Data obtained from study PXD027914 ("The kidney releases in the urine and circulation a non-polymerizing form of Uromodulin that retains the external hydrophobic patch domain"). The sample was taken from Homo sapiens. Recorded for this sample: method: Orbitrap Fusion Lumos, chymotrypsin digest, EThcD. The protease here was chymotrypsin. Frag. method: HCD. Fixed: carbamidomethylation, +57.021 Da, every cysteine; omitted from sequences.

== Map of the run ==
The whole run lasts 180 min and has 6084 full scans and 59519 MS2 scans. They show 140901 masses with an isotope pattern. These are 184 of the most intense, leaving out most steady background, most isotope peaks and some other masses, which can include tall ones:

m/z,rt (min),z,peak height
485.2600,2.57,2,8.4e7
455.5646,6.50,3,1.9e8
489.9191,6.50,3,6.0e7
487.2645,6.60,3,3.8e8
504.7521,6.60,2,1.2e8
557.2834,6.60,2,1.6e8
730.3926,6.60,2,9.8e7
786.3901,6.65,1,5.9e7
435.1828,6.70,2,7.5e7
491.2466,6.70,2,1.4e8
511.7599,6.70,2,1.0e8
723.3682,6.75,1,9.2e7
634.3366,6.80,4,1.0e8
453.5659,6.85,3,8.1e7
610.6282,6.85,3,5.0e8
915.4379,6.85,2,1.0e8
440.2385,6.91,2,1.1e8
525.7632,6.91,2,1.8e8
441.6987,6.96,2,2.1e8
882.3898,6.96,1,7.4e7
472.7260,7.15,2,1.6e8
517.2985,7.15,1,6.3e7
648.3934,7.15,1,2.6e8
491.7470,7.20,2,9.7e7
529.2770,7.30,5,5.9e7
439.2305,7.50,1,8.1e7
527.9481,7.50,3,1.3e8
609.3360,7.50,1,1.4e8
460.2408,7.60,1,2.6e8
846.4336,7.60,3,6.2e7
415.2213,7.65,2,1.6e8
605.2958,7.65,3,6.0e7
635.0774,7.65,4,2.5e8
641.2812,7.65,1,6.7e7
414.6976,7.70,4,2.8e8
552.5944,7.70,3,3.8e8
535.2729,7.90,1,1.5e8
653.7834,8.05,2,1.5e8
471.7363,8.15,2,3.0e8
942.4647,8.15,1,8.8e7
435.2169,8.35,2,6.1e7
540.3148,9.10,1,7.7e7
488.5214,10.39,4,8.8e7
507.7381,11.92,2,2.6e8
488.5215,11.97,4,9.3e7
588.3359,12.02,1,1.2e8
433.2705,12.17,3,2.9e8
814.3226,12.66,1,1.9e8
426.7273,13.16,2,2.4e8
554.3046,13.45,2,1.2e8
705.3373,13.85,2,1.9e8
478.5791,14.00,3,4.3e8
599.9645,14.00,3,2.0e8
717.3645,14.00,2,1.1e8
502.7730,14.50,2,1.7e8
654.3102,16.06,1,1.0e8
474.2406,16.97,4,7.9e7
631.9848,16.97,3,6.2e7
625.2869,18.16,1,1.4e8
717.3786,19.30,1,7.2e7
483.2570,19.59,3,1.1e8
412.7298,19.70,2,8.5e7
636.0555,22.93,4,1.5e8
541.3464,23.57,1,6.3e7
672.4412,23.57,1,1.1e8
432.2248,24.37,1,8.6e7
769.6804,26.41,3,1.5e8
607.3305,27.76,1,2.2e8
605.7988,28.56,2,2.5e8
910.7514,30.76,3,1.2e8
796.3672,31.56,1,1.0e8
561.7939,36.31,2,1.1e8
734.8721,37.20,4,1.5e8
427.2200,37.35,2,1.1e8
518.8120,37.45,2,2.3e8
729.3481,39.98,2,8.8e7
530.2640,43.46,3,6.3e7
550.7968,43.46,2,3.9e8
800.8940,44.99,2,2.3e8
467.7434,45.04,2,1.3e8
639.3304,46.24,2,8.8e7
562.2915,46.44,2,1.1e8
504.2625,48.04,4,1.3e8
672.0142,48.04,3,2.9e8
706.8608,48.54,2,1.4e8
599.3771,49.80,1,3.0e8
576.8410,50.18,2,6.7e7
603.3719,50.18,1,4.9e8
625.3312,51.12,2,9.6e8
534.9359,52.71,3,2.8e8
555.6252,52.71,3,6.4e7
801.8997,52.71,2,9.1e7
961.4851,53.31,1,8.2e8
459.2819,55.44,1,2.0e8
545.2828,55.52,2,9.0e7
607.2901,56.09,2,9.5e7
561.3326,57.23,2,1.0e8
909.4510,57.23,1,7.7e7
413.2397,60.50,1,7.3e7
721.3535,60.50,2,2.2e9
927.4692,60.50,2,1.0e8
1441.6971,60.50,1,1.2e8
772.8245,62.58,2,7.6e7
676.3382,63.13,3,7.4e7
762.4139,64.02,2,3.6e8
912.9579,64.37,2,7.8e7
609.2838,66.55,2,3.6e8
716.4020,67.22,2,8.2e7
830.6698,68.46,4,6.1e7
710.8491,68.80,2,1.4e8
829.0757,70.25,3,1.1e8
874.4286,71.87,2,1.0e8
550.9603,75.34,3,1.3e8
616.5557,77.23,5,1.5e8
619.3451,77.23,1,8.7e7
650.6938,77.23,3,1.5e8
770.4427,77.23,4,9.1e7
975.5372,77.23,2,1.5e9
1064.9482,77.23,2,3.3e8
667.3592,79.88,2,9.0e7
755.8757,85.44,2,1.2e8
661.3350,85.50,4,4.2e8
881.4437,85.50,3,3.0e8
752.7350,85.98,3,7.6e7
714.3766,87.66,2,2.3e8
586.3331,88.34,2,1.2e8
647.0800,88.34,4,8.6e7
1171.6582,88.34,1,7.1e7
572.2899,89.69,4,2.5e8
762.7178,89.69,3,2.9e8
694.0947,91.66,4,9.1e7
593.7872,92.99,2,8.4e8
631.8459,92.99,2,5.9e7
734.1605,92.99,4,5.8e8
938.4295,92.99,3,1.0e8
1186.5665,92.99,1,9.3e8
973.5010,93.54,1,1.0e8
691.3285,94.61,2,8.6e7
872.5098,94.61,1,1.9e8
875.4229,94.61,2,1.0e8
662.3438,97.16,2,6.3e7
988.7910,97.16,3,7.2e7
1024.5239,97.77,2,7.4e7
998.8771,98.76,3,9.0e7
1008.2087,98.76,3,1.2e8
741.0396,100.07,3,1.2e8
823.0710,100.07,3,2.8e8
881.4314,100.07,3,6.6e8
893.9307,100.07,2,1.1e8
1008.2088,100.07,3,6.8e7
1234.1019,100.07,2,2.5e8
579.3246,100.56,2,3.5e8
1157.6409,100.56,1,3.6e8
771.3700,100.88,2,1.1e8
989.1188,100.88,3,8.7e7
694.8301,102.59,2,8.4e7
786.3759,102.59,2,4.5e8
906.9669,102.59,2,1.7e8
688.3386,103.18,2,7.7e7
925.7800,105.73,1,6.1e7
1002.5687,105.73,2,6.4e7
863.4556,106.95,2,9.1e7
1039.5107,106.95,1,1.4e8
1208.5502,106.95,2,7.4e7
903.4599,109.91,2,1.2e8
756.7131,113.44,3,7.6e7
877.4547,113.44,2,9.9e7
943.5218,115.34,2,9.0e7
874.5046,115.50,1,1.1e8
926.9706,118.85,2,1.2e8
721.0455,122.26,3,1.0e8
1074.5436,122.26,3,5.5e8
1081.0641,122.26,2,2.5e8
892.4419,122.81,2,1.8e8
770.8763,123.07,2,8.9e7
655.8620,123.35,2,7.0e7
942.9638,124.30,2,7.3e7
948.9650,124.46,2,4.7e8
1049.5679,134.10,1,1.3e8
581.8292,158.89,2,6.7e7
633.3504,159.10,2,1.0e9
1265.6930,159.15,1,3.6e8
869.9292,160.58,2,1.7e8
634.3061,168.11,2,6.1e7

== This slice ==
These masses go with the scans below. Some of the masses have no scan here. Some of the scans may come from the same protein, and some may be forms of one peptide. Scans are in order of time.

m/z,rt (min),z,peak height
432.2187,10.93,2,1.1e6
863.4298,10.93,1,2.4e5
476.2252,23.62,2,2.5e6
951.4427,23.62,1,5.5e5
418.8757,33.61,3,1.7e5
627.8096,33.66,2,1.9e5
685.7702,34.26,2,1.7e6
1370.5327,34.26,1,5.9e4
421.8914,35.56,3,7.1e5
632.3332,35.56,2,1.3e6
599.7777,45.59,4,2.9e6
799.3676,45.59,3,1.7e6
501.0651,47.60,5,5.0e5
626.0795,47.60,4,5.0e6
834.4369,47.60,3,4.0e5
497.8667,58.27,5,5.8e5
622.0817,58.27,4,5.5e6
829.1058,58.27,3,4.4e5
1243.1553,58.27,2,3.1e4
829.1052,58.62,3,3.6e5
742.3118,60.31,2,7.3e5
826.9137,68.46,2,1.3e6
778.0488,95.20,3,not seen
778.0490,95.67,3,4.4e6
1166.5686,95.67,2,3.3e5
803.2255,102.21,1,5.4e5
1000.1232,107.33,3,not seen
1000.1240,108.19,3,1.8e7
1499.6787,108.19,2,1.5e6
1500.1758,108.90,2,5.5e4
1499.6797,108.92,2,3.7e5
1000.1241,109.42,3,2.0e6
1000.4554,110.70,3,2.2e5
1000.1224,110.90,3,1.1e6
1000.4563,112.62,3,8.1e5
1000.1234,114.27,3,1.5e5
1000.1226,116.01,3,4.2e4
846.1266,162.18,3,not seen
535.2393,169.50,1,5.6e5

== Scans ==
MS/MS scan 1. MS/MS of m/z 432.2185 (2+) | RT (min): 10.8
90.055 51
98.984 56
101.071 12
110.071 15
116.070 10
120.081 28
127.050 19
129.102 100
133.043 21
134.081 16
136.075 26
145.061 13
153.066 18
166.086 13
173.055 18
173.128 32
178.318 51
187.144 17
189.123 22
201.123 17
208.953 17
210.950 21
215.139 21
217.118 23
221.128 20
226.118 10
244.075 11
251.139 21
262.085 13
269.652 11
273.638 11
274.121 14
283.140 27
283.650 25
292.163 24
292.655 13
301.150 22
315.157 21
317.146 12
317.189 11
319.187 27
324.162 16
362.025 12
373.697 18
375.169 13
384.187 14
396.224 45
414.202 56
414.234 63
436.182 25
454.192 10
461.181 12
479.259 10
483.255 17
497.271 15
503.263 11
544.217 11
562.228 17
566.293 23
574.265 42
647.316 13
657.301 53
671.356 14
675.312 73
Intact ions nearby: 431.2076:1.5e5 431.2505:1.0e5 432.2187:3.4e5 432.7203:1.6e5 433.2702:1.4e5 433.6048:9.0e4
Peak labels: 90.06 = y1, 189.12 = y2, 173.06 = b2, 301.15 = b3, 414.23 = b4, 574.27 = b5, 675.31 = b6, 283.14 = b3-H2O, 396.22 = b4-H2O, 657.30 = b6-H2O, 145.06 = a2, 647.32 = a6, 375.17 = internal LCT, 503.26 = internal KLCT, 133.04 = immonium C(cam)
Best candidate: GDKLCTVA (prob. 99%)

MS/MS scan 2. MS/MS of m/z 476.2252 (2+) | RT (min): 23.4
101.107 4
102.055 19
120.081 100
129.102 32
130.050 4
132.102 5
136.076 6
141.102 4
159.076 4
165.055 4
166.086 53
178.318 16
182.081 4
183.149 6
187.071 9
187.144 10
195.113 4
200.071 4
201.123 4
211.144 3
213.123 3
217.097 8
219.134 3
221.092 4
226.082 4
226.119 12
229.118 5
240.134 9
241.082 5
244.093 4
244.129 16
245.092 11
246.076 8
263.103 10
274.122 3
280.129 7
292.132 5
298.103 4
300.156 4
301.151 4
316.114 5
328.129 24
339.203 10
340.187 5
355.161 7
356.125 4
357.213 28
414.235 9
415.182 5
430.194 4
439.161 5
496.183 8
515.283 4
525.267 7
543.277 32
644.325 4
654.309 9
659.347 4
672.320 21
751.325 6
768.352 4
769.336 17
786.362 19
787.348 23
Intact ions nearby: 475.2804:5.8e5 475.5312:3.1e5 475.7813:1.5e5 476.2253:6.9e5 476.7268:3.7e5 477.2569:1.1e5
Peak labels: 166.09 = y1, 280.13 = y2, 244.13 = b2, 357.21 = b3, 414.24 = b4, 543.28 = b5, 672.32 = b6, 786.36 = b7, 263.10 = y2-NH3, 226.12 = b2-H2O, 339.20 = b3-H2O, 340.19 = b3-NH3, 525.27 = b5-H2O, 654.31 = b6-H2O, 768.35 = b7-H2O, 769.34 = b7-NH3, 101.11 = a1, 515.28 = a5, 644.33 = a6, 159.08 = internal GE-CO, 187.07 = internal GE, 201.12 = internal DL-CO, 226.08 = internal EN-H2O, 229.12 = internal DL, 244.09 = internal EN, 298.10 = internal GEE-H2O, 300.16 = internal LGE, 316.11 = internal GEE, 415.18 = internal DLGE, 102.06 = immonium E, 120.08 = immonium F
Best candidate: KDLGEENF (prob. 99%)

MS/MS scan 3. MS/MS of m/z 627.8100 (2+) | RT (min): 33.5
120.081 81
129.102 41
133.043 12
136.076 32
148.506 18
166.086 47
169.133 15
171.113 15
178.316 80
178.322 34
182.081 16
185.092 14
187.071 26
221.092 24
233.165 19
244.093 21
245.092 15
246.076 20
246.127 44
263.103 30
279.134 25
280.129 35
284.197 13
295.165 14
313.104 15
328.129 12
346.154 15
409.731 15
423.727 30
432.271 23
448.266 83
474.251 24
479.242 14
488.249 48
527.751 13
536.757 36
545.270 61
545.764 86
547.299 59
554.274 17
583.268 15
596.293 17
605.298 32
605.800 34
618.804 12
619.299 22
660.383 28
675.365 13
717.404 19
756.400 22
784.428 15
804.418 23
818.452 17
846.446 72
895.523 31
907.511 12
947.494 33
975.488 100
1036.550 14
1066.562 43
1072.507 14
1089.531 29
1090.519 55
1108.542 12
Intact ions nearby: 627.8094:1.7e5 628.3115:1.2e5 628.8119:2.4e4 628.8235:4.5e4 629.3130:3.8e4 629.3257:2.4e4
Relative to scan 2, the neutral mass is about 303.17 Da heavier. Shared peaks include scan 2's y1 and y2. Shifted by that mass: that scan's b2 to 547.30 (b4 here), b3 to 660.38 (b5 here), b4 to 717.40 (b6 here), b5 to 846.45 (b7 here), b6 to 975.49 (b8 here).
Peak labels: 166.09 = y1, 280.13 = y2, 432.27 = b3, 547.30 = b4, 660.38 = b5, 717.40 = b6, 846.45 = b7, 423.73 = b7^2, 975.49 = b8, 488.25 = b8^2, 1089.53 = b9, 545.27 = b9^2, 263.10 = y2-NH3, 479.24 = b8-H2O^2, 1072.51 = b9-NH3, 536.76 = b9-NH3^2, 818.45 = a7, 947.49 = a8, 618.80 = precursor-H2O^2, 619.30 = precursor-NH3^2, 120.08 = immonium F
Best candidate: RFKDLGEENF (prob. 99%)

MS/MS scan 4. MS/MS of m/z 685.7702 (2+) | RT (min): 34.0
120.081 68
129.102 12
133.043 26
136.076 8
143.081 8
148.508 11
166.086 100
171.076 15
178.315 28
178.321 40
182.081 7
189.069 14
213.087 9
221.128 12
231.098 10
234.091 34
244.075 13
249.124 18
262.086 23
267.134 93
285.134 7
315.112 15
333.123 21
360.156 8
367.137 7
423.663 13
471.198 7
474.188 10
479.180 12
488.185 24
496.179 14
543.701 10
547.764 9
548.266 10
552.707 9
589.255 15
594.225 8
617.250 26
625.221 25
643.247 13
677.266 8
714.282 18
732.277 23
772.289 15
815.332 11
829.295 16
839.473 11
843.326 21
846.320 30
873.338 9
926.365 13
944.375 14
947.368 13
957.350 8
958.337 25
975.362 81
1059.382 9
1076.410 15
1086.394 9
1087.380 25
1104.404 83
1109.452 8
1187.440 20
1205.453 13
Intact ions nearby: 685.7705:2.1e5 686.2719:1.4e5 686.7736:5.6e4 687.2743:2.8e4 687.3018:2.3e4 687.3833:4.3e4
Peak labels: 166.09 = y1, 267.13 = y2, 1109.45 = y9, 262.09 = b2, 333.12 = b3, 617.25 = b5, 732.28 = b6, 846.32 = b7, 423.66 = b7^2, 975.36 = b8, 488.19 = b8^2, 1104.40 = b9, 552.71 = b9^2, 1205.45 = b10, 249.12 = y2-H2O, 873.34 = y7-H2O, 244.08 = b2-H2O, 315.11 = b3-H2O, 829.30 = b7-NH3, 957.35 = b8-H2O, 958.34 = b8-NH3, 479.18 = b8-H2O^2, 1086.39 = b9-H2O, 1087.38 = b9-NH3, 543.70 = b9-H2O^2, 1187.44 = b10-H2O, 594.23 = b10-H2O^2, 133.04 = a1, 234.09 = a2, 589.26 = a5, 947.37 = a8, 1076.41 = a9, 213.09 = internal ET-H2O, 231.10 = internal ET, 285.13 = internal FH, 367.14 = internal HDN, 471.20 = internal AFHD, 496.18 = internal HDNE, 120.08 = immonium F
Best candidate: CTAFHDNEETF (prob. 99%)

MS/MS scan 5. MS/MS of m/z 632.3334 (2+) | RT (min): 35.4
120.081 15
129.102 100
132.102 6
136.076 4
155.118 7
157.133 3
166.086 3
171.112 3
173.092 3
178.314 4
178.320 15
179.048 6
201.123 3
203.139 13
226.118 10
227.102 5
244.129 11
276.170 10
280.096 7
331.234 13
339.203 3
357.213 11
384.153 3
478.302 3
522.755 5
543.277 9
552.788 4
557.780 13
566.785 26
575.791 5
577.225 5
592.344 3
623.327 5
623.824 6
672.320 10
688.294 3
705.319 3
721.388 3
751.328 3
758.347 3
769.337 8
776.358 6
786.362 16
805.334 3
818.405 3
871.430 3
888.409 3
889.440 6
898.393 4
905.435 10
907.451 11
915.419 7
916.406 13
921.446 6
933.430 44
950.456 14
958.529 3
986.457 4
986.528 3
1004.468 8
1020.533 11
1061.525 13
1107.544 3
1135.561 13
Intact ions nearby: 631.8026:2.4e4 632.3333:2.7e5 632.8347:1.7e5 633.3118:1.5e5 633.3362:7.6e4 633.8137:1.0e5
Relative to scan 2, this peptide measures about 312.22 Da heavier. Shared peaks include that scan's b2, b3, b5, b6 and b7. Moved by the same mass: that scan's y1 to 478.30 (y4 here), y2 to 592.34 (y5 here).
Peak labels: 132.10 = y1, 203.14 = y2, 331.23 = y3, 478.30 = y4, 592.34 = y5, 721.39 = y6, 907.45 = y8, 1020.53 = y9, 1135.56 = y10, 244.13 = b2, 357.21 = b3, 543.28 = b5, 672.32 = b6, 786.36 = b7, 933.43 = b8, 1061.53 = b9, 566.79 = b10^2, 889.44 = y8-H2O, 226.12 = b2-H2O, 227.10 = b2-NH3, 339.20 = b3-H2O, 769.34 = b7-NH3, 915.42 = b8-H2O, 916.41 = b8-NH3, 522.76 = b9-NH3^2, 557.78 = b10-H2O^2, 905.44 = a8, 623.33 = precursor-H2O^2, 623.82 = precursor-NH3^2, 171.11 = internal LG, 276.17 = internal FK, 120.08 = immonium F
Best candidate: KDLGEENFKAL (prob. 99%)

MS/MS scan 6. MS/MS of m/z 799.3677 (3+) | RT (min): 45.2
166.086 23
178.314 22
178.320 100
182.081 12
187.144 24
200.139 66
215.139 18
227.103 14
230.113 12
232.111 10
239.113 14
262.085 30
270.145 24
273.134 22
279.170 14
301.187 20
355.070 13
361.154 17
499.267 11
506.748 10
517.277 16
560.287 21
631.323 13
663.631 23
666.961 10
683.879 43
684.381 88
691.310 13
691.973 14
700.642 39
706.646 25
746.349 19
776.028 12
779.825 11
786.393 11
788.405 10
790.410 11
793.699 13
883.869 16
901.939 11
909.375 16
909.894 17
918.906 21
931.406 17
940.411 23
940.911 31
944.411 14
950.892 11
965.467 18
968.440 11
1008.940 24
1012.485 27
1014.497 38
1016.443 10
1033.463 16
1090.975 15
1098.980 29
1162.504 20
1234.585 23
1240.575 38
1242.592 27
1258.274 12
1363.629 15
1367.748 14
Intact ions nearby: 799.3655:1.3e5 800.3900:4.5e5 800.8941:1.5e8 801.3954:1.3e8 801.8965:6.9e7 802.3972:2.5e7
Peak labels: 166.09 = y1, 279.17 = y2, 517.28 = y4, 1234.59 = y10, 1363.63 = y11, 918.91 = y16^2, 968.44 = y17^2, 1098.98 = y19^2, 200.14 = b2, 301.19 = b3, 560.29 = b5, 631.32 = b6, 746.35 = b7, 1033.46 = b10, 1162.50 = b11, 883.87 = b16^2, 940.41 = b17^2, 1008.94 = b18^2, 499.27 = y4-H2O, 909.89 = y16-H2O^2, 944.41 = b9-H2O, 1016.44 = b10-NH3, 931.41 = b17-H2O^2, 361.15 = internal TCV, 940.91 = b17^2 iso1
Best candidate: AKTCVADESAENCDKSLHTLF (prob. 99%)

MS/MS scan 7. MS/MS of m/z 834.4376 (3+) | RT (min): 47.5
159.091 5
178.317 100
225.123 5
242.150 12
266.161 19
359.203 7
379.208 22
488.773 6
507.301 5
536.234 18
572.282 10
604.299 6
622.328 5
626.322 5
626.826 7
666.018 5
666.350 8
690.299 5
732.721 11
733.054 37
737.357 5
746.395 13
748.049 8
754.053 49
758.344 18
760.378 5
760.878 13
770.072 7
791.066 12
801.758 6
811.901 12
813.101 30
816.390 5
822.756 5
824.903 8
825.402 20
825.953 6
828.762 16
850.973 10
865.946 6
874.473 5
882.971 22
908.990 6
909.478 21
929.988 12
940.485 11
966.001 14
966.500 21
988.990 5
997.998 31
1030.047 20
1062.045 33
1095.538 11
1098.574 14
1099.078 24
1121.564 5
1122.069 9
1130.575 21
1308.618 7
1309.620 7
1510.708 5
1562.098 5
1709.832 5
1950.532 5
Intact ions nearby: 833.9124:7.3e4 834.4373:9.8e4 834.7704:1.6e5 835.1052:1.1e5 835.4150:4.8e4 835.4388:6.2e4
Peak labels: 825.95 = y14^2, 882.97 = y15^2, 940.49 = y16^2, 998.00 = y17^2, 1062.05 = y18^2, 1130.58 = y19^2, 754.05 = y19^3, 242.15 = b2, 379.21 = b3, 507.30 = b4, 622.33 = b5, 737.36 = b6, 850.97 = y15-CH4SO^2, 966.00 = y17-CH4SO^2, 988.99 = y17-H2O^2, 1030.05 = y18-CH4SO^2, 1098.57 = y19-CH4SO^2, 1121.56 = y19-H2O^2, 1122.07 = y19-NH3^2, 225.12 = b2-NH3, 813.10 = precursor-CH4SO^3, 828.76 = precursor-NH3^3, 966.50 = y17-CH4SO^2 iso1, 1099.08 = y19-CH4SO^2 iso1
Best candidate: LQHKDDNPNLPRLVRPEVDVM[+15.9949] (prob. 85%)

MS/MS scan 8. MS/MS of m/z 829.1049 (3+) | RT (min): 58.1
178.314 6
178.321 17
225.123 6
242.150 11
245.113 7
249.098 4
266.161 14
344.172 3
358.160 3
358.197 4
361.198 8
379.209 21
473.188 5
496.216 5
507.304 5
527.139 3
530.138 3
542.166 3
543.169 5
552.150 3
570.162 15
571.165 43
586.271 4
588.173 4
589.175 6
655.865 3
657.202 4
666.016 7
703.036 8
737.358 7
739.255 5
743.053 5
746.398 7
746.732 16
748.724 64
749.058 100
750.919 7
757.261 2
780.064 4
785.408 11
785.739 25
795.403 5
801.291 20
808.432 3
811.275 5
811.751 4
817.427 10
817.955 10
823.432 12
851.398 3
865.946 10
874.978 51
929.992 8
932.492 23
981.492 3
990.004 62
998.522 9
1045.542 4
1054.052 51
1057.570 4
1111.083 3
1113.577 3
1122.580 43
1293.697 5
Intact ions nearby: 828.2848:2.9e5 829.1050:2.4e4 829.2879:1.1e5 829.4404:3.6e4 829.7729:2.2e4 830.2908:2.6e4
Relative to scan 7, the neutral mass is about 16.00 Da lighter. Shared peaks include scan 7's b2, b3, b4 and b6. Moved by the same mass, divided by the ion's charge: scan 7's y14^2 to 817.96, y15^2 to 874.98, y16^2 to 932.49, y17^2 to 990.00, y18^2 to 1054.05.
Peak labels: 1057.57 = y9, 655.87 = y11^2, 817.96 = y14^2, 874.98 = y15^2, 932.49 = y16^2, 990.00 = y17^2, 1054.05 = y18^2, 703.04 = y18^3, 1122.58 = y19^2, 748.72 = y19^3, 242.15 = b2, 379.21 = b3, 507.30 = b4, 737.36 = b6, 851.40 = b7, 1293.70 = y11-NH3, 981.49 = y17-NH3^2, 1045.54 = y18-NH3^2, 1113.58 = y19-H2O^2, 225.12 = b2-NH3, 361.20 = b3-H2O, 823.43 = precursor-NH3^3, 266.16 = internal HK, 496.22 = internal HKDD, 749.06 = y19^3 iso1
Best candidate: LQHKDDNPNLPRLVRPEVDVM (prob. 90%)

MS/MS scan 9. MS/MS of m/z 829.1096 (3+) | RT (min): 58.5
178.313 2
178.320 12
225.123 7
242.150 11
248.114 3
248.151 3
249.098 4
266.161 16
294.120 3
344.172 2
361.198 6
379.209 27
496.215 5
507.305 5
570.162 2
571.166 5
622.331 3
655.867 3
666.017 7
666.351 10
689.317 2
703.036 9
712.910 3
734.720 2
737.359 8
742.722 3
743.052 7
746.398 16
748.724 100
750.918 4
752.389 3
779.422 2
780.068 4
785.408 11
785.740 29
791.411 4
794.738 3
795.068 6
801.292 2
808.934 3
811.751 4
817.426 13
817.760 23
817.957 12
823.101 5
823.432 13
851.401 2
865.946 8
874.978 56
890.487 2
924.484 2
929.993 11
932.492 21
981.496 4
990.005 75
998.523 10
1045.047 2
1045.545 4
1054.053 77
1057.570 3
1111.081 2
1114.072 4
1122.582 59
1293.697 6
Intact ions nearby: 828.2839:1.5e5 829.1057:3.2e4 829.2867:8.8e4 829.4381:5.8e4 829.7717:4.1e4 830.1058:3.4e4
Same precursor as scan 8 and at about the same time. The peaks in common include scan 8's y14^2, y15^2, y16^2, y17^2, y18^2, y18^3, y19^2 and y19^3.
Peak labels: 689.32 = y6, 1057.57 = y9, 655.87 = y11^2, 817.96 = y14^2, 874.98 = y15^2, 932.49 = y16^2, 990.01 = y17^2, 1054.05 = y18^2, 703.04 = y18^3, 1122.58 = y19^2, 748.72 = y19^3, 791.41 = y20^3, 242.15 = b2, 379.21 = b3, 507.31 = b4, 622.33 = b5, 737.36 = b6, 851.40 = b7, 1293.70 = y11-NH3, 981.50 = y17-NH3^2, 1045.05 = y18-H2O^2, 1045.55 = y18-NH3^2, 1114.07 = y19-NH3^2, 225.12 = b2-NH3, 361.20 = b3-H2O, 890.49 = b15-NH3^2, 823.10 = precursor-H2O^3, 823.43 = precursor-NH3^3, 266.16 = internal HK, 496.22 = internal HKDD
Best candidate: LQHKDDNPNLPRLVRPEVDVM (prob. 90%)

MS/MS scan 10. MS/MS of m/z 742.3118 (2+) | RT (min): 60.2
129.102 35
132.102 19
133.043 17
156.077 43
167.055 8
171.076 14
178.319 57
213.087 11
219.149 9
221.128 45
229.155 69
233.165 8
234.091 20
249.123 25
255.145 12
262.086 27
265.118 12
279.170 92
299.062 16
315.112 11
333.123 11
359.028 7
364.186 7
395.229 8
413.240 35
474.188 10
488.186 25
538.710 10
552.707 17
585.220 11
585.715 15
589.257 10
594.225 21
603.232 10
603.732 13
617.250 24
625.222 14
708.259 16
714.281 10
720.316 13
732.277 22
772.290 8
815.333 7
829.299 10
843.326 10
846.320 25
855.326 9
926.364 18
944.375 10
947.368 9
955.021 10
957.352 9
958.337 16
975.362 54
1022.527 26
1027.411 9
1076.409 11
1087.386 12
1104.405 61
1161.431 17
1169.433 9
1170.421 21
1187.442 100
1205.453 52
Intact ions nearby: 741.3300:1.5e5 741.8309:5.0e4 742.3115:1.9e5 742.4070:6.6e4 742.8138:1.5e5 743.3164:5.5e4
Relative to scan 4, the neutral mass is about 113.08 Da heavier. The peaks in common include that scan's b5, b6, b7, b8, b8^2, b9, b9^2 and b10. Shifted by that mass: scan 4's y1 to 279.17 (y2 here).
Peak labels: 132.10 = y1, 279.17 = y2, 262.09 = b2, 333.12 = b3, 617.25 = b5, 732.28 = b6, 846.32 = b7, 975.36 = b8, 488.19 = b8^2, 1104.41 = b9, 552.71 = b9^2, 1205.45 = b10, 603.23 = b10^2, 315.11 = b3-H2O, 829.30 = b7-NH3, 957.35 = b8-H2O, 958.34 = b8-NH3, 1087.39 = b9-NH3, 1187.44 = b10-H2O, 594.23 = b10-H2O^2, 133.04 = a1, 234.09 = a2, 589.26 = a5, 947.37 = a8, 1076.41 = a9, 221.13 = internal TF-CO, 249.12 = internal TF, 603.73 = b10^2 iso1
Best candidate: CTAFHDNEETFL (prob. 99%)

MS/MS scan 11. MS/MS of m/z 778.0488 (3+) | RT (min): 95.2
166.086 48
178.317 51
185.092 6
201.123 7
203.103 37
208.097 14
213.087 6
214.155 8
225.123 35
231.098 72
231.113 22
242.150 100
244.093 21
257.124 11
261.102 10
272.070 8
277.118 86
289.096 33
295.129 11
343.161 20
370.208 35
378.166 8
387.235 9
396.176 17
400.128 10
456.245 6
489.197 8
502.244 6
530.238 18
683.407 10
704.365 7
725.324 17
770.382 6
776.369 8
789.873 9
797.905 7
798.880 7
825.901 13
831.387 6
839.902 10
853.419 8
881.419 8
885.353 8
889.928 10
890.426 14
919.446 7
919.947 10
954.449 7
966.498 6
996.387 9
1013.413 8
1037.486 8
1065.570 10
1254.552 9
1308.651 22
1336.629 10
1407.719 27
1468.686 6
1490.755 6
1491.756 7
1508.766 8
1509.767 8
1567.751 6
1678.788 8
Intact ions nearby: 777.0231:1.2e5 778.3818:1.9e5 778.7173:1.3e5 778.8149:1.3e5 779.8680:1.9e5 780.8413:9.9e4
Peak labels: 166.09 = y1, 295.13 = y2, 396.18 = y3, 853.42 = y14^2, 242.15 = b2, 370.21 = b3, 530.24 = b4, 1254.55 = b10, 797.91 = b13^2, 919.45 = b15^2, 277.12 = y2-H2O, 378.17 = y3-H2O, 1037.49 = y17-NH3^2, 225.12 = b2-NH3, 214.16 = a2, 502.24 = a4, 343.16 = internal VNE, 456.25 = internal LVNE, 489.20 = internal PFED, 725.32 = internal PFEDHV, 919.95 = b15^2 iso1
Best candidate: LQQCPFEDHVKLVNEVTEF (prob. 99%)

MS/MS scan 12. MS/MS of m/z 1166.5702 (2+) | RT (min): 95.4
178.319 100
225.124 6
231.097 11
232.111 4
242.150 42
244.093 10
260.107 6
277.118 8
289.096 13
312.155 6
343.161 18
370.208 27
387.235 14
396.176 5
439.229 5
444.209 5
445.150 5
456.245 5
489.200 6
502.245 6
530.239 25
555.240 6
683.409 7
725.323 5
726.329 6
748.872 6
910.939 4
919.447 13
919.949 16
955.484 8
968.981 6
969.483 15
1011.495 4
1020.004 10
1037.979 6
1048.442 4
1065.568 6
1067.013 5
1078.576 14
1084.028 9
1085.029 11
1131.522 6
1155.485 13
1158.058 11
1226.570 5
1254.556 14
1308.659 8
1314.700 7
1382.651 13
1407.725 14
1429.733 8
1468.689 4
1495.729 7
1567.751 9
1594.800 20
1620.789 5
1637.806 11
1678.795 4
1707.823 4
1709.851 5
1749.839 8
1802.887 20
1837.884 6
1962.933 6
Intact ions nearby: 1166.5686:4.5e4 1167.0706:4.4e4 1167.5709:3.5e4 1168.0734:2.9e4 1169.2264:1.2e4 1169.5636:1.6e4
Same neutral mass as scan 11, in a different charge state and at about the same time. Shared peaks include that scan's b2, b3, b4, b10, b15^2 and y3.
Peak labels: 396.18 = y3, 1078.58 = y9, 1314.70 = y11, 1429.73 = y12, 1802.89 = y15, 1962.93 = y16, 242.15 = b2, 370.21 = b3, 530.24 = b4, 1155.49 = b9, 1254.56 = b10, 1382.65 = b11, 1495.73 = b12, 1594.80 = b13, 1837.88 = b15, 919.45 = b15^2, 968.98 = b16^2, 1084.03 = b18^2, 277.12 = y2-H2O, 225.12 = b2-NH3, 910.94 = b15-NH3^2, 502.25 = a4, 1158.06 = precursor-NH3^2, 231.10 = internal TE, 244.09 = internal NE, 289.10 = internal QC, 343.16 = internal VNE, 444.21 = internal NEVT, 456.25 = internal LVNE, 489.20 = internal PFED, 725.32 = internal PFEDHV, 919.95 = b15^2 iso1
Best candidate: LQQCPFEDHVKLVNEVTEF (prob. 99%)

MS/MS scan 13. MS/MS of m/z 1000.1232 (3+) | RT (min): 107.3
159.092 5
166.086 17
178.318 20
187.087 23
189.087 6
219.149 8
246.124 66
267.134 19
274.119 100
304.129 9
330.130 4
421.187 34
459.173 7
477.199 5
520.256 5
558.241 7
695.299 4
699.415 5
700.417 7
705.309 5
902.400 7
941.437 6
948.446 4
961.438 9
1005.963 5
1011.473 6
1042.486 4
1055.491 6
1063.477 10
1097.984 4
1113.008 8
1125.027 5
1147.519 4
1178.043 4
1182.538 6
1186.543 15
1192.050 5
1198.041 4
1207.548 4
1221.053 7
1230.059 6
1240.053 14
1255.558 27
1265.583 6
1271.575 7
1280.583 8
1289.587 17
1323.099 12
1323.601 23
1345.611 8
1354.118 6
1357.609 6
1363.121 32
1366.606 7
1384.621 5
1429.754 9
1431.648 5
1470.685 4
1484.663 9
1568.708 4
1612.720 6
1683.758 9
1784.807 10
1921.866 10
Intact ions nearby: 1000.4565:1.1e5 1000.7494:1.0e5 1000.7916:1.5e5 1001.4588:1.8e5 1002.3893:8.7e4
Peak labels: 166.09 = y1, 267.13 = y2, 1255.56 = y10, 1484.66 = y12, 1612.72 = y13, 1683.76 = y14, 1784.81 = y15, 1921.87 = y16, 961.44 = y16^2, 1125.03 = y19^2, 1182.54 = y20^2, 1240.05 = y21^2, 1289.59 = y22^2, 1363.12 = y23^2, 274.12 = b2, 421.19 = b3, 520.26 = b4, 1192.05 = b20^2, 1265.58 = b21^2, 1323.10 = b22^2, 1366.61 = b23^2, 1280.58 = y22-H2O^2, 1354.12 = y23-H2O^2, 1357.61 = b23-H2O^2, 246.12 = a2, 189.09 = internal ST, 330.13 = internal VDD, 459.17 = internal DDVE, 477.20 = internal FVDD, 159.09 = immonium W, 1323.60 = b22^2 iso1
Best candidate: SWFVDDVEVHTAQTQPREEQFN[+0.9840]STF (prob. 98%)

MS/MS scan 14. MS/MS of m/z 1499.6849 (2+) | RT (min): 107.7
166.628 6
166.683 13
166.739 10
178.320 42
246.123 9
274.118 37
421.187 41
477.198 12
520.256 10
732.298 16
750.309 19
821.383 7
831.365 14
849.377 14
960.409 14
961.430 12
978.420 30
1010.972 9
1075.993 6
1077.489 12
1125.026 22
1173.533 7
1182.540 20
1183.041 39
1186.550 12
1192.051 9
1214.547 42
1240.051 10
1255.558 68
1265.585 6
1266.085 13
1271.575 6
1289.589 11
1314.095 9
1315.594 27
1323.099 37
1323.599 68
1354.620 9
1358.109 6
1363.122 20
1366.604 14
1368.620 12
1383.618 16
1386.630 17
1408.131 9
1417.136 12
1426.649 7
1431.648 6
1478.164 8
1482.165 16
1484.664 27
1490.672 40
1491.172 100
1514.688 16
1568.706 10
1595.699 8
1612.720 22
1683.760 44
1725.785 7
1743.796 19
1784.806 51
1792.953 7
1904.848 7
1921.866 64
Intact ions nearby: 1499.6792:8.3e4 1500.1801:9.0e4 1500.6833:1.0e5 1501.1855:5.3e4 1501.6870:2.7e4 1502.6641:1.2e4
The same neutral mass as scan 13, at another charge and at about the same time. The peaks in common include scan 13's y15, y16, y16^2, y19^2, y20^2, y21^2, y22^2 and y23^2.
Peak labels: 1255.56 = y10, 1383.62 = y11, 1484.66 = y12, 1612.72 = y13, 1683.76 = y14, 1784.81 = y15, 1921.87 = y16, 961.43 = y16^2, 1010.97 = y17^2, 1125.03 = y19^2, 1182.54 = y20^2, 1240.05 = y21^2, 1289.59 = y22^2, 1363.12 = y23^2, 274.12 = b2, 421.19 = b3, 520.26 = b4, 750.31 = b6, 849.38 = b7, 978.42 = b8, 1077.49 = b9, 1214.55 = b10, 1315.59 = b11, 1386.63 = b12, 1514.69 = b13, 1743.80 = b15, 1192.05 = b20^2, 1265.59 = b21^2, 1323.10 = b22^2, 1366.60 = b23^2, 1417.14 = b24^2, 1595.70 = y13-NH3, 1904.85 = y16-NH3, 1173.53 = y20-H2O^2, 1354.62 = y23-NH3^2, 732.30 = b6-H2O, 831.37 = b7-H2O, 960.41 = b8-H2O, 1368.62 = b12-H2O, 1725.79 = b15-H2O, 1183.04 = b20-H2O^2, 1314.10 = b22-H2O^2, 1358.11 = b23-NH3^2, 1408.13 = b24-H2O^2, 246.12 = a2, 821.38 = a7, 1186.55 = a10, 1490.67 = precursor-H2O^2, 1491.17 = precursor-NH3^2, 477.20 = internal FVDD, 1266.09 = b21^2 iso1, 1323.60 = b22^2 iso1
Best candidate: SWFVDDVEVHTAQTQPREEQFN[+0.9840]STF (prob. 90%); else SWFVDDVEVHTAQTQPREEQ[+0.9840]FNSTF (prob. 10%)

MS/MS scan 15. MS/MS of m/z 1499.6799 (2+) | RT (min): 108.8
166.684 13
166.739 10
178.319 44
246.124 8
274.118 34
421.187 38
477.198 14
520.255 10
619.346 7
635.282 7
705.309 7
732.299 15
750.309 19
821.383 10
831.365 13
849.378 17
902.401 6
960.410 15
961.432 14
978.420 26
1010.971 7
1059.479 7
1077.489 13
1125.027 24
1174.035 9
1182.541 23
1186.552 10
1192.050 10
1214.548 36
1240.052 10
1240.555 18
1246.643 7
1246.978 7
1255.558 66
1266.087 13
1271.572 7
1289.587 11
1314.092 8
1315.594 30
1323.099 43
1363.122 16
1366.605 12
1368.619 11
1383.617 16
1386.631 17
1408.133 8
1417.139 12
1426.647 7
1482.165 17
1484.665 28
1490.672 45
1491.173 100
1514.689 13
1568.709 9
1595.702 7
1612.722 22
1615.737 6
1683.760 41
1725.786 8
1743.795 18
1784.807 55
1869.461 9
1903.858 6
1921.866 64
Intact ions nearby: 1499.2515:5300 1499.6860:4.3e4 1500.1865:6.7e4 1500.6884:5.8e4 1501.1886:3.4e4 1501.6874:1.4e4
Same neutral mass as scan 13, at another charge. Shared peaks include that scan's y15, y16, y16^2, y19^2, y20^2, y21^2, y22^2 and y23^2.
Peak labels: 1255.56 = y10, 1383.62 = y11, 1484.67 = y12, 1612.72 = y13, 1683.76 = y14, 1784.81 = y15, 1921.87 = y16, 961.43 = y16^2, 1010.97 = y17^2, 1125.03 = y19^2, 1182.54 = y20^2, 1240.05 = y21^2, 1289.59 = y22^2, 1363.12 = y23^2, 274.12 = b2, 421.19 = b3, 520.26 = b4, 635.28 = b5, 750.31 = b6, 849.38 = b7, 978.42 = b8, 1077.49 = b9, 1214.55 = b10, 1315.59 = b11, 1386.63 = b12, 1514.69 = b13, 1615.74 = b14, 1743.80 = b15, 1192.05 = b20^2, 1323.10 = b22^2, 1366.61 = b23^2, 1417.14 = b24^2, 1595.70 = y13-NH3, 1903.86 = y16-H2O, 1174.04 = y20-NH3^2, 732.30 = b6-H2O, 831.37 = b7-H2O, 960.41 = b8-H2O, 1059.48 = b9-H2O, 1368.62 = b12-H2O, 1725.79 = b15-H2O, 1314.09 = b22-H2O^2, 1408.13 = b24-H2O^2, 246.12 = a2, 821.38 = a7, 1186.55 = a10, 1490.67 = precursor-H2O^2, 1491.17 = precursor-NH3^2, 477.20 = internal FVDD, 1240.56 = y21^2 iso1
Best candidate: SWFVDDVEVHTAQTQPREEQFN[+0.9840]STF (prob. 65%); else SWFVDDVEVHTAQTQPREEQ[+0.9840]FNSTF (prob. 30%)

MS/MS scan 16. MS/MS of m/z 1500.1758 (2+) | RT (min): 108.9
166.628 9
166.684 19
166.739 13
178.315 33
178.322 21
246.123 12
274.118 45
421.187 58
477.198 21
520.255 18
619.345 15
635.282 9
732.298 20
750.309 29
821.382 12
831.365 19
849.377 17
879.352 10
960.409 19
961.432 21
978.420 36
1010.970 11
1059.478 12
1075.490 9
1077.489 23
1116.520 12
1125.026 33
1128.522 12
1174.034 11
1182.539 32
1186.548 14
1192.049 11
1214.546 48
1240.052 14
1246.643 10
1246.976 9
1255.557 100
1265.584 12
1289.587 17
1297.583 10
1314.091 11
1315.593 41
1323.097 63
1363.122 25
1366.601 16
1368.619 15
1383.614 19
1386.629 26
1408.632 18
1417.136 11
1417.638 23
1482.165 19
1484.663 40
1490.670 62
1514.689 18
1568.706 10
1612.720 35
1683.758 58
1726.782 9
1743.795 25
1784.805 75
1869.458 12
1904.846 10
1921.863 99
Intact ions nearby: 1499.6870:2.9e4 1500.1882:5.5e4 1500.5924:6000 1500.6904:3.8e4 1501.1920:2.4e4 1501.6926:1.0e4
Peak labels: 1255.56 = y10, 1383.61 = y11, 1484.66 = y12, 1612.72 = y13, 1683.76 = y14, 1784.81 = y15, 1921.86 = y16, 961.43 = y16^2, 1010.97 = y17^2, 1075.49 = y18^2, 1125.03 = y19^2, 1182.54 = y20^2, 1240.05 = y21^2, 1289.59 = y22^2, 1363.12 = y23^2, 274.12 = b2, 421.19 = b3, 520.26 = b4, 635.28 = b5, 750.31 = b6, 849.38 = b7, 978.42 = b8, 1077.49 = b9, 1214.55 = b10, 1315.59 = b11, 1386.63 = b12, 1514.69 = b13, 1743.80 = b15, 1192.05 = b20^2, 1265.58 = b21^2, 1323.10 = b22^2, 1366.60 = b23^2, 1417.14 = b24^2, 1904.85 = y16-NH3, 1116.52 = y19-NH3^2, 1174.03 = y20-NH3^2, 732.30 = b6-H2O, 831.37 = b7-H2O, 960.41 = b8-H2O, 1059.48 = b9-H2O, 1297.58 = b11-H2O, 1368.62 = b12-H2O, 1726.78 = b15-NH3, 1314.09 = b22-H2O^2, 1408.63 = b24-NH3^2, 246.12 = a2, 821.38 = a7, 1186.55 = a10, 1490.67 = precursor-H2O^2, 477.20 = internal FVDD, 1417.64 = b24^2 iso1
Best candidate: SWFVDDVEVHTAQTQPREEQFN[+0.9840]STF with an M+1 precursor (prob. 90%)

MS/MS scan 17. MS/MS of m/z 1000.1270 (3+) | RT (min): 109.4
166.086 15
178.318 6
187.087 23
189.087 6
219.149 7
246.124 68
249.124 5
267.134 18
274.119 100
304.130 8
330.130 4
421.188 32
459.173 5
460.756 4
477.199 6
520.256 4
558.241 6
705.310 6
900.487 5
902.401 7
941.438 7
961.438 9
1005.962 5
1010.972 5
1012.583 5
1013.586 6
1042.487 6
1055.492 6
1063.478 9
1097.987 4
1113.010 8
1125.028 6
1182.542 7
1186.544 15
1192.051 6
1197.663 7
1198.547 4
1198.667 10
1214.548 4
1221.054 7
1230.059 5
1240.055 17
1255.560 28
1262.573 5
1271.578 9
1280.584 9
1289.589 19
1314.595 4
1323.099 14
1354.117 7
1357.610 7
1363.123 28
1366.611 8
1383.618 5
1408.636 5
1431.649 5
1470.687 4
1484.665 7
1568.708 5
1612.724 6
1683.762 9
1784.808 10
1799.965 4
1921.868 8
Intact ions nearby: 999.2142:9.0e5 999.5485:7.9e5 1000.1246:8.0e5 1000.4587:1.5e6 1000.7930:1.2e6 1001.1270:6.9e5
Same neutral mass as scan 14, at another charge, but 2 min later. Shared peaks include scan 14's y16, y16^2, y17^2, y19^2, y20^2, y21^2, y22^2 and y23^2.
Peak labels: 166.09 = y1, 267.13 = y2, 1255.56 = y10, 1383.62 = y11, 1484.67 = y12, 1612.72 = y13, 1683.76 = y14, 1784.81 = y15, 1921.87 = y16, 961.44 = y16^2, 1010.97 = y17^2, 1125.03 = y19^2, 1182.54 = y20^2, 1240.06 = y21^2, 1289.59 = y22^2, 1363.12 = y23^2, 274.12 = b2, 421.19 = b3, 520.26 = b4, 1214.55 = b10, 1192.05 = b20^2, 1323.10 = b22^2, 1366.61 = b23^2, 249.12 = y2-H2O, 1280.58 = y22-H2O^2, 1354.12 = y23-H2O^2, 1314.60 = b22-NH3^2, 1357.61 = b23-H2O^2, 1408.64 = b24-NH3^2, 246.12 = a2, 189.09 = internal ST, 330.13 = internal VDD, 459.17 = internal DDVE, 477.20 = internal FVDD
Best candidate: SWFVDDVEVHTAQTQPREEQFN[+0.9840]STF (prob. 90%); else SWFVDDVEVHTAQTQPREEQ[+0.9840]FNSTF (prob. 5%)

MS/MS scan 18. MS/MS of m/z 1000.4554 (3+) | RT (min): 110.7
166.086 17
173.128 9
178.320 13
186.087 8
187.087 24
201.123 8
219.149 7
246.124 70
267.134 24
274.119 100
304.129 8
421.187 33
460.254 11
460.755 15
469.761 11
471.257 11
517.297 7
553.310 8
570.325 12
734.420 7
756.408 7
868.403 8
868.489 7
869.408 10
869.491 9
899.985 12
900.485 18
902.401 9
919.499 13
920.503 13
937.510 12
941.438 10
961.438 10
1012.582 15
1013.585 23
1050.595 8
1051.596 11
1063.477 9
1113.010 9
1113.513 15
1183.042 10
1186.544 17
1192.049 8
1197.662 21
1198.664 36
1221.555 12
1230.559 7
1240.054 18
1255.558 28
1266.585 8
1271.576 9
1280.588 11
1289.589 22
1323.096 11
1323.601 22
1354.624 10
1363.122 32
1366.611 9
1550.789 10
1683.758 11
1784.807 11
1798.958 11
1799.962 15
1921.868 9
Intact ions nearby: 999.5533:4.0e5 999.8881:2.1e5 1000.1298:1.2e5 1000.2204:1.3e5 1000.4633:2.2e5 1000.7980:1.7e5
Peak labels: 166.09 = y1, 267.13 = y2, 1255.56 = y10, 1683.76 = y14, 1784.81 = y15, 1921.87 = y16, 961.44 = y16^2, 1240.05 = y21^2, 1289.59 = y22^2, 1363.12 = y23^2, 274.12 = b2, 421.19 = b3, 1192.05 = b20^2, 1323.10 = b22^2, 1366.61 = b23^2, 1280.59 = y22-H2O^2, 1183.04 = b20-H2O^2, 246.12 = a2, 1323.60 = b22^2 iso1
Best candidate: SWFVDDVEVHTAQTQPREEQFN[+0.9840]STF with an M+1 precursor (prob. 85%)

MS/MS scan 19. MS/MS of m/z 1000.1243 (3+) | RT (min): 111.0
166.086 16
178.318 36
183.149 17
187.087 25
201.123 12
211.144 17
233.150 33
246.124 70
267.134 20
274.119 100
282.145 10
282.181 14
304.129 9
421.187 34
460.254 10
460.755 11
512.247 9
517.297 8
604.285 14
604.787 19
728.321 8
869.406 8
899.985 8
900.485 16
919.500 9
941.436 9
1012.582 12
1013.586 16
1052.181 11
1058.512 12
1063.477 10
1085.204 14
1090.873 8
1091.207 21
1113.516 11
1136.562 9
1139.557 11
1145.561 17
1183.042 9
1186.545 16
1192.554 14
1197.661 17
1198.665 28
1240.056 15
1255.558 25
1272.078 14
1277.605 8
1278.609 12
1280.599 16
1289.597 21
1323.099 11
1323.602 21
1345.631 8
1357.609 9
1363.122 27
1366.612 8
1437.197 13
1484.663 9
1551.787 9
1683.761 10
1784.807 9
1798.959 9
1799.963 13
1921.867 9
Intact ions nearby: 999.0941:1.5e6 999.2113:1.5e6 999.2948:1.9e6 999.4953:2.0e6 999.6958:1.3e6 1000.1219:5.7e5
Same precursor as scan 13, but 4 min later. A modification may sit on another residue here, which would move the fragments between the two sites. Shared peaks include that scan's y10, y12, y14, y15, y16, y21^2, y22^2 and y23^2.
Peak labels: 166.09 = y1, 267.13 = y2, 1255.56 = y10, 1484.66 = y12, 1683.76 = y14, 1784.81 = y15, 1921.87 = y16, 1240.06 = y21^2, 1289.60 = y22^2, 1363.12 = y23^2, 274.12 = b2, 421.19 = b3, 1192.55 = b20^2, 1323.10 = b22^2, 1366.61 = b23^2, 1357.61 = b23-H2O^2, 246.12 = a2, 512.25 = internal PREE, 1323.60 = b22^2 iso1
Best candidate: SWFVDDVEVHTAQTQPREEQ[+0.9840]FNSTF (prob. 80%); else SWFVDDVEVHTAQTQPREEQFN[+0.9840]STF (prob. 10%)

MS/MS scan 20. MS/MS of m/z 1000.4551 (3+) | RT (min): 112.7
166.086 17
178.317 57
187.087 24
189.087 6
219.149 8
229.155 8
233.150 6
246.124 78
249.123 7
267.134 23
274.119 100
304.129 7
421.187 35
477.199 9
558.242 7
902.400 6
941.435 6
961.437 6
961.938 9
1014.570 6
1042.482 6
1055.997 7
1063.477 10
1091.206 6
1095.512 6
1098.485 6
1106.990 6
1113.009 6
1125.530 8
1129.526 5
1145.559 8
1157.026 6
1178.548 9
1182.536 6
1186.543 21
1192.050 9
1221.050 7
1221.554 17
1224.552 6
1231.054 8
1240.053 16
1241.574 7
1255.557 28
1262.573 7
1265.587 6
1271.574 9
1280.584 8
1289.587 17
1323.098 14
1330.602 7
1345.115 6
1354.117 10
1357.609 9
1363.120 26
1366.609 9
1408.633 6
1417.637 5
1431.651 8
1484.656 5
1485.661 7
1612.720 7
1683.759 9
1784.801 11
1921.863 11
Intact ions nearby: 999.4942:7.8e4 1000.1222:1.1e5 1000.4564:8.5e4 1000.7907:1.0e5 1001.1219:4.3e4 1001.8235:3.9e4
Peak labels: 166.09 = y1, 267.13 = y2, 1255.56 = y10, 1484.66 = y12, 1612.72 = y13, 1683.76 = y14, 1784.80 = y15, 1921.86 = y16, 961.44 = y16^2, 1182.54 = y20^2, 1240.05 = y21^2, 1289.59 = y22^2, 1363.12 = y23^2, 274.12 = b2, 421.19 = b3, 1192.05 = b20^2, 1265.59 = b21^2, 1323.10 = b22^2, 1366.61 = b23^2, 249.12 = y2-H2O, 1231.05 = y21-H2O^2, 1280.58 = y22-H2O^2, 1354.12 = y23-H2O^2, 1357.61 = b23-H2O^2, 1408.63 = b24-NH3^2, 246.12 = a2, 189.09 = internal ST, 477.20 = internal FVDD, 961.94 = y16^2 iso1, 1485.66 = y12 iso1
Best candidate: SWFVDDVEVHTAQTQPREEQFN[+0.9840]STF with an M+1 precursor (prob. 90%)

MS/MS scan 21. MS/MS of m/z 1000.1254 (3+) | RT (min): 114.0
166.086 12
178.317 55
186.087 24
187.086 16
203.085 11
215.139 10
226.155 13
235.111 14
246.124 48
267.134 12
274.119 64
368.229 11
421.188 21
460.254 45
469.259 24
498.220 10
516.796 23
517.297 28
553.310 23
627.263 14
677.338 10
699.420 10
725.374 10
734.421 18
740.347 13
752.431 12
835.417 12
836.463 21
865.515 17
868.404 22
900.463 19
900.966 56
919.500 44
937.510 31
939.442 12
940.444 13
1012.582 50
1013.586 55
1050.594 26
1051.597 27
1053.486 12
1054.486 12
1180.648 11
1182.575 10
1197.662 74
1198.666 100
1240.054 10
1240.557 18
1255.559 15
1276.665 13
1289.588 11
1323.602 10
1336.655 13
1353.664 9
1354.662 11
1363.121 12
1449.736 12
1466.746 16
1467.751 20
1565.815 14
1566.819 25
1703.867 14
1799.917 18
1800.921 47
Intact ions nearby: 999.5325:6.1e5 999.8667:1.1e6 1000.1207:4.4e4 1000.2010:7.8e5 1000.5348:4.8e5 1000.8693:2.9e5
The same neutral mass as scan 14, at another charge, but 6 min later. Recurring here: scan 14's b2, b3, y10, y21^2, y22^2 and y23^2.
Peak labels: 166.09 = y1, 267.13 = y2, 1255.56 = y10, 1240.05 = y21^2, 1289.59 = y22^2, 1363.12 = y23^2, 274.12 = b2, 421.19 = b3, 1054.49 = b18-H2O^2, 246.12 = a2, 1240.56 = y21^2 iso1
Best candidate: SWFVDDVEVHTAQTQPREEQFN[+0.9840]STF (prob. 55%); else SWFVDDVEVHTAQTQPREEQ[+0.9840]FNSTF (prob. 30%)

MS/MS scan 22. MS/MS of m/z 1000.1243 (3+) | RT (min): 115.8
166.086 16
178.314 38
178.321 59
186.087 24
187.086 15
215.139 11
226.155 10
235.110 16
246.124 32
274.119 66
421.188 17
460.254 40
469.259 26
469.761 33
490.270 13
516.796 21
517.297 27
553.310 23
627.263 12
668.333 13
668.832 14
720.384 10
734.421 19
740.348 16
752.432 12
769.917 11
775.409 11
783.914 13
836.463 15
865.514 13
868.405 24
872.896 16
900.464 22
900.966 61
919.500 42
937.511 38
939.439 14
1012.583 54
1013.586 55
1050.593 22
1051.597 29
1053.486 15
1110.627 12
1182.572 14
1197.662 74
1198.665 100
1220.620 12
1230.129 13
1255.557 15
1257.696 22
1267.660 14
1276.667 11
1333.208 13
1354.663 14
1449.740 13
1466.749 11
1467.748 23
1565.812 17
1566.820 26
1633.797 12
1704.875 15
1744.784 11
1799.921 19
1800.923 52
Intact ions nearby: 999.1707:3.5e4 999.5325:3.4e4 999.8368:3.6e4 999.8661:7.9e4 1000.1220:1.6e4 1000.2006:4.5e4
Peak labels: 166.09 = y1, 1255.56 = y10, 274.12 = b2, 421.19 = b3, 246.12 = a2
Best candidate: SWFVDDVEVHTAQTQPREEQFN[+0.9840]STF (prob. 20%); else SWFVDDVEVHTAQ[+0.9840]TQPREEQFNSTF (prob. 15%); else SWFVDDVEVHTAQTQPREEQ[+0.9840]FNSTF (prob. 10%); else SWFVDDVEVHTAQTQ[+0.9840]PREEQFNSTF (prob. 5%)

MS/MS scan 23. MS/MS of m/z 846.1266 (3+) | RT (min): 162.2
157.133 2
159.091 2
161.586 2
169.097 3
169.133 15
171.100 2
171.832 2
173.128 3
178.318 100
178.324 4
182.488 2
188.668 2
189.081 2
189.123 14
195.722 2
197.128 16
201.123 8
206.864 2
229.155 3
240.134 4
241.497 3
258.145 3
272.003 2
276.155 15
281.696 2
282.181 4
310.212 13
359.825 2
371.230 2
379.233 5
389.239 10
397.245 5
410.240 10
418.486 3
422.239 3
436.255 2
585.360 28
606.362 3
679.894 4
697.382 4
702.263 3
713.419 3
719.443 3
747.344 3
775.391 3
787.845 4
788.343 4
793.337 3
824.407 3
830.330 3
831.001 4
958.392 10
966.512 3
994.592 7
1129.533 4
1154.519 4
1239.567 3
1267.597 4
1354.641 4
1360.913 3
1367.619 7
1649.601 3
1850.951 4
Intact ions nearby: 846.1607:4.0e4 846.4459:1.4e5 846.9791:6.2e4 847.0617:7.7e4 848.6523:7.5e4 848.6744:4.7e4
Peak labels: none made
Best candidate: no peptide assigned

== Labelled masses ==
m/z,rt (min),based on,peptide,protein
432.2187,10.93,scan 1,GDKLCTVA,ALB
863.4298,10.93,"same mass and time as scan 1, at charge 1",GDKLCTVA,ALB
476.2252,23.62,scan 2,KDLGEENF,ALB
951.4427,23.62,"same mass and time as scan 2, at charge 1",KDLGEENF,ALB
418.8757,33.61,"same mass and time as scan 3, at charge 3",RFKDLGEENF,ALB
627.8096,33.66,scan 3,RFKDLGEENF,ALB
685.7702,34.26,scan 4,CTAFHDNEETF,ALB
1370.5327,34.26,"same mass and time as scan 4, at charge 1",CTAFHDNEETF,ALB
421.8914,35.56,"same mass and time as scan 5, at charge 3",KDLGEENFKAL,ALB
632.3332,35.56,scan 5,KDLGEENFKAL,ALB
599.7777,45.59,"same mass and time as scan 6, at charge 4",AKTCVADESAENCDKSLHTLF,ALB
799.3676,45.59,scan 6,AKTCVADESAENCDKSLHTLF,ALB
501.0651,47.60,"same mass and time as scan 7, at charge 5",LQHKDDNPNLPRLVRPEVDVM[+15.9949],ALB
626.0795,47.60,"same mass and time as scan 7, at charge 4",LQHKDDNPNLPRLVRPEVDVM[+15.9949],ALB
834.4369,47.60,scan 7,LQHKDDNPNLPRLVRPEVDVM[+15.9949],ALB
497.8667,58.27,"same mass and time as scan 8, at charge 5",LQHKDDNPNLPRLVRPEVDVM,ALB
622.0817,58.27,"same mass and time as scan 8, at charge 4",LQHKDDNPNLPRLVRPEVDVM,ALB
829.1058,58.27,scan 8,LQHKDDNPNLPRLVRPEVDVM,ALB
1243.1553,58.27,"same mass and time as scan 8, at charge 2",LQHKDDNPNLPRLVRPEVDVM,ALB
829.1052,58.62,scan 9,LQHKDDNPNLPRLVRPEVDVM,ALB
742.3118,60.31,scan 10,CTAFHDNEETFL,ALB
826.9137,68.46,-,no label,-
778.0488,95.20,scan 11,LQQCPFEDHVKLVNEVTEF,ALB
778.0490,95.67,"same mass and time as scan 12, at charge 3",LQQCPFEDHVKLVNEVTEF,ALB
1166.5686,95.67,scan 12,LQQCPFEDHVKLVNEVTEF,ALB
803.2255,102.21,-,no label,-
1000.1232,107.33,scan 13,SWFVDDVEVHTAQTQPREEQFN[+0.9840]STF,-
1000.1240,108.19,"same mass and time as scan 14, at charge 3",SWFVDDVEVHTAQTQPREEQFN[+0.9840]STF (site uncertain),-
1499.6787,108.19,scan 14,SWFVDDVEVHTAQTQPREEQFN[+0.9840]STF (site uncertain),-
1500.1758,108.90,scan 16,SWFVDDVEVHTAQTQPREEQFN[+0.9840]STF with an M+1 precursor,-
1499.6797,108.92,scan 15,SWFVDDVEVHTAQTQPREEQFN[+0.9840]STF (site uncertain),-
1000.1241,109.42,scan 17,SWFVDDVEVHTAQTQPREEQFN[+0.9840]STF (site uncertain),-
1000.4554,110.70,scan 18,SWFVDDVEVHTAQTQPREEQFN[+0.9840]STF with an M+1 precursor,-
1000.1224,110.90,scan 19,SWFVDDVEVHTAQTQPREEQ[+0.9840]FNSTF (site uncertain),-
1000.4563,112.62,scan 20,SWFVDDVEVHTAQTQPREEQFN[+0.9840]STF with an M+1 precursor,-
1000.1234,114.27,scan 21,SWFVDDVEVHTAQTQPREEQFN[+0.9840]STF (site uncertain),-
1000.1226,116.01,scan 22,SWFVDDVEVHTAQTQPREEQFN[+0.9840]STF (only a guess),-
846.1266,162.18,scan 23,no label,-
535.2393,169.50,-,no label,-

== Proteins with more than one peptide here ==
- Scans 1, 2, 3, 4, 5, 6, 7, 8, 9, 10, 11 and 12: 9 peptides of Albumin (ALB, P02768). These scans cover residues 34-46, 55-102 and 127-159 of its 609 residues.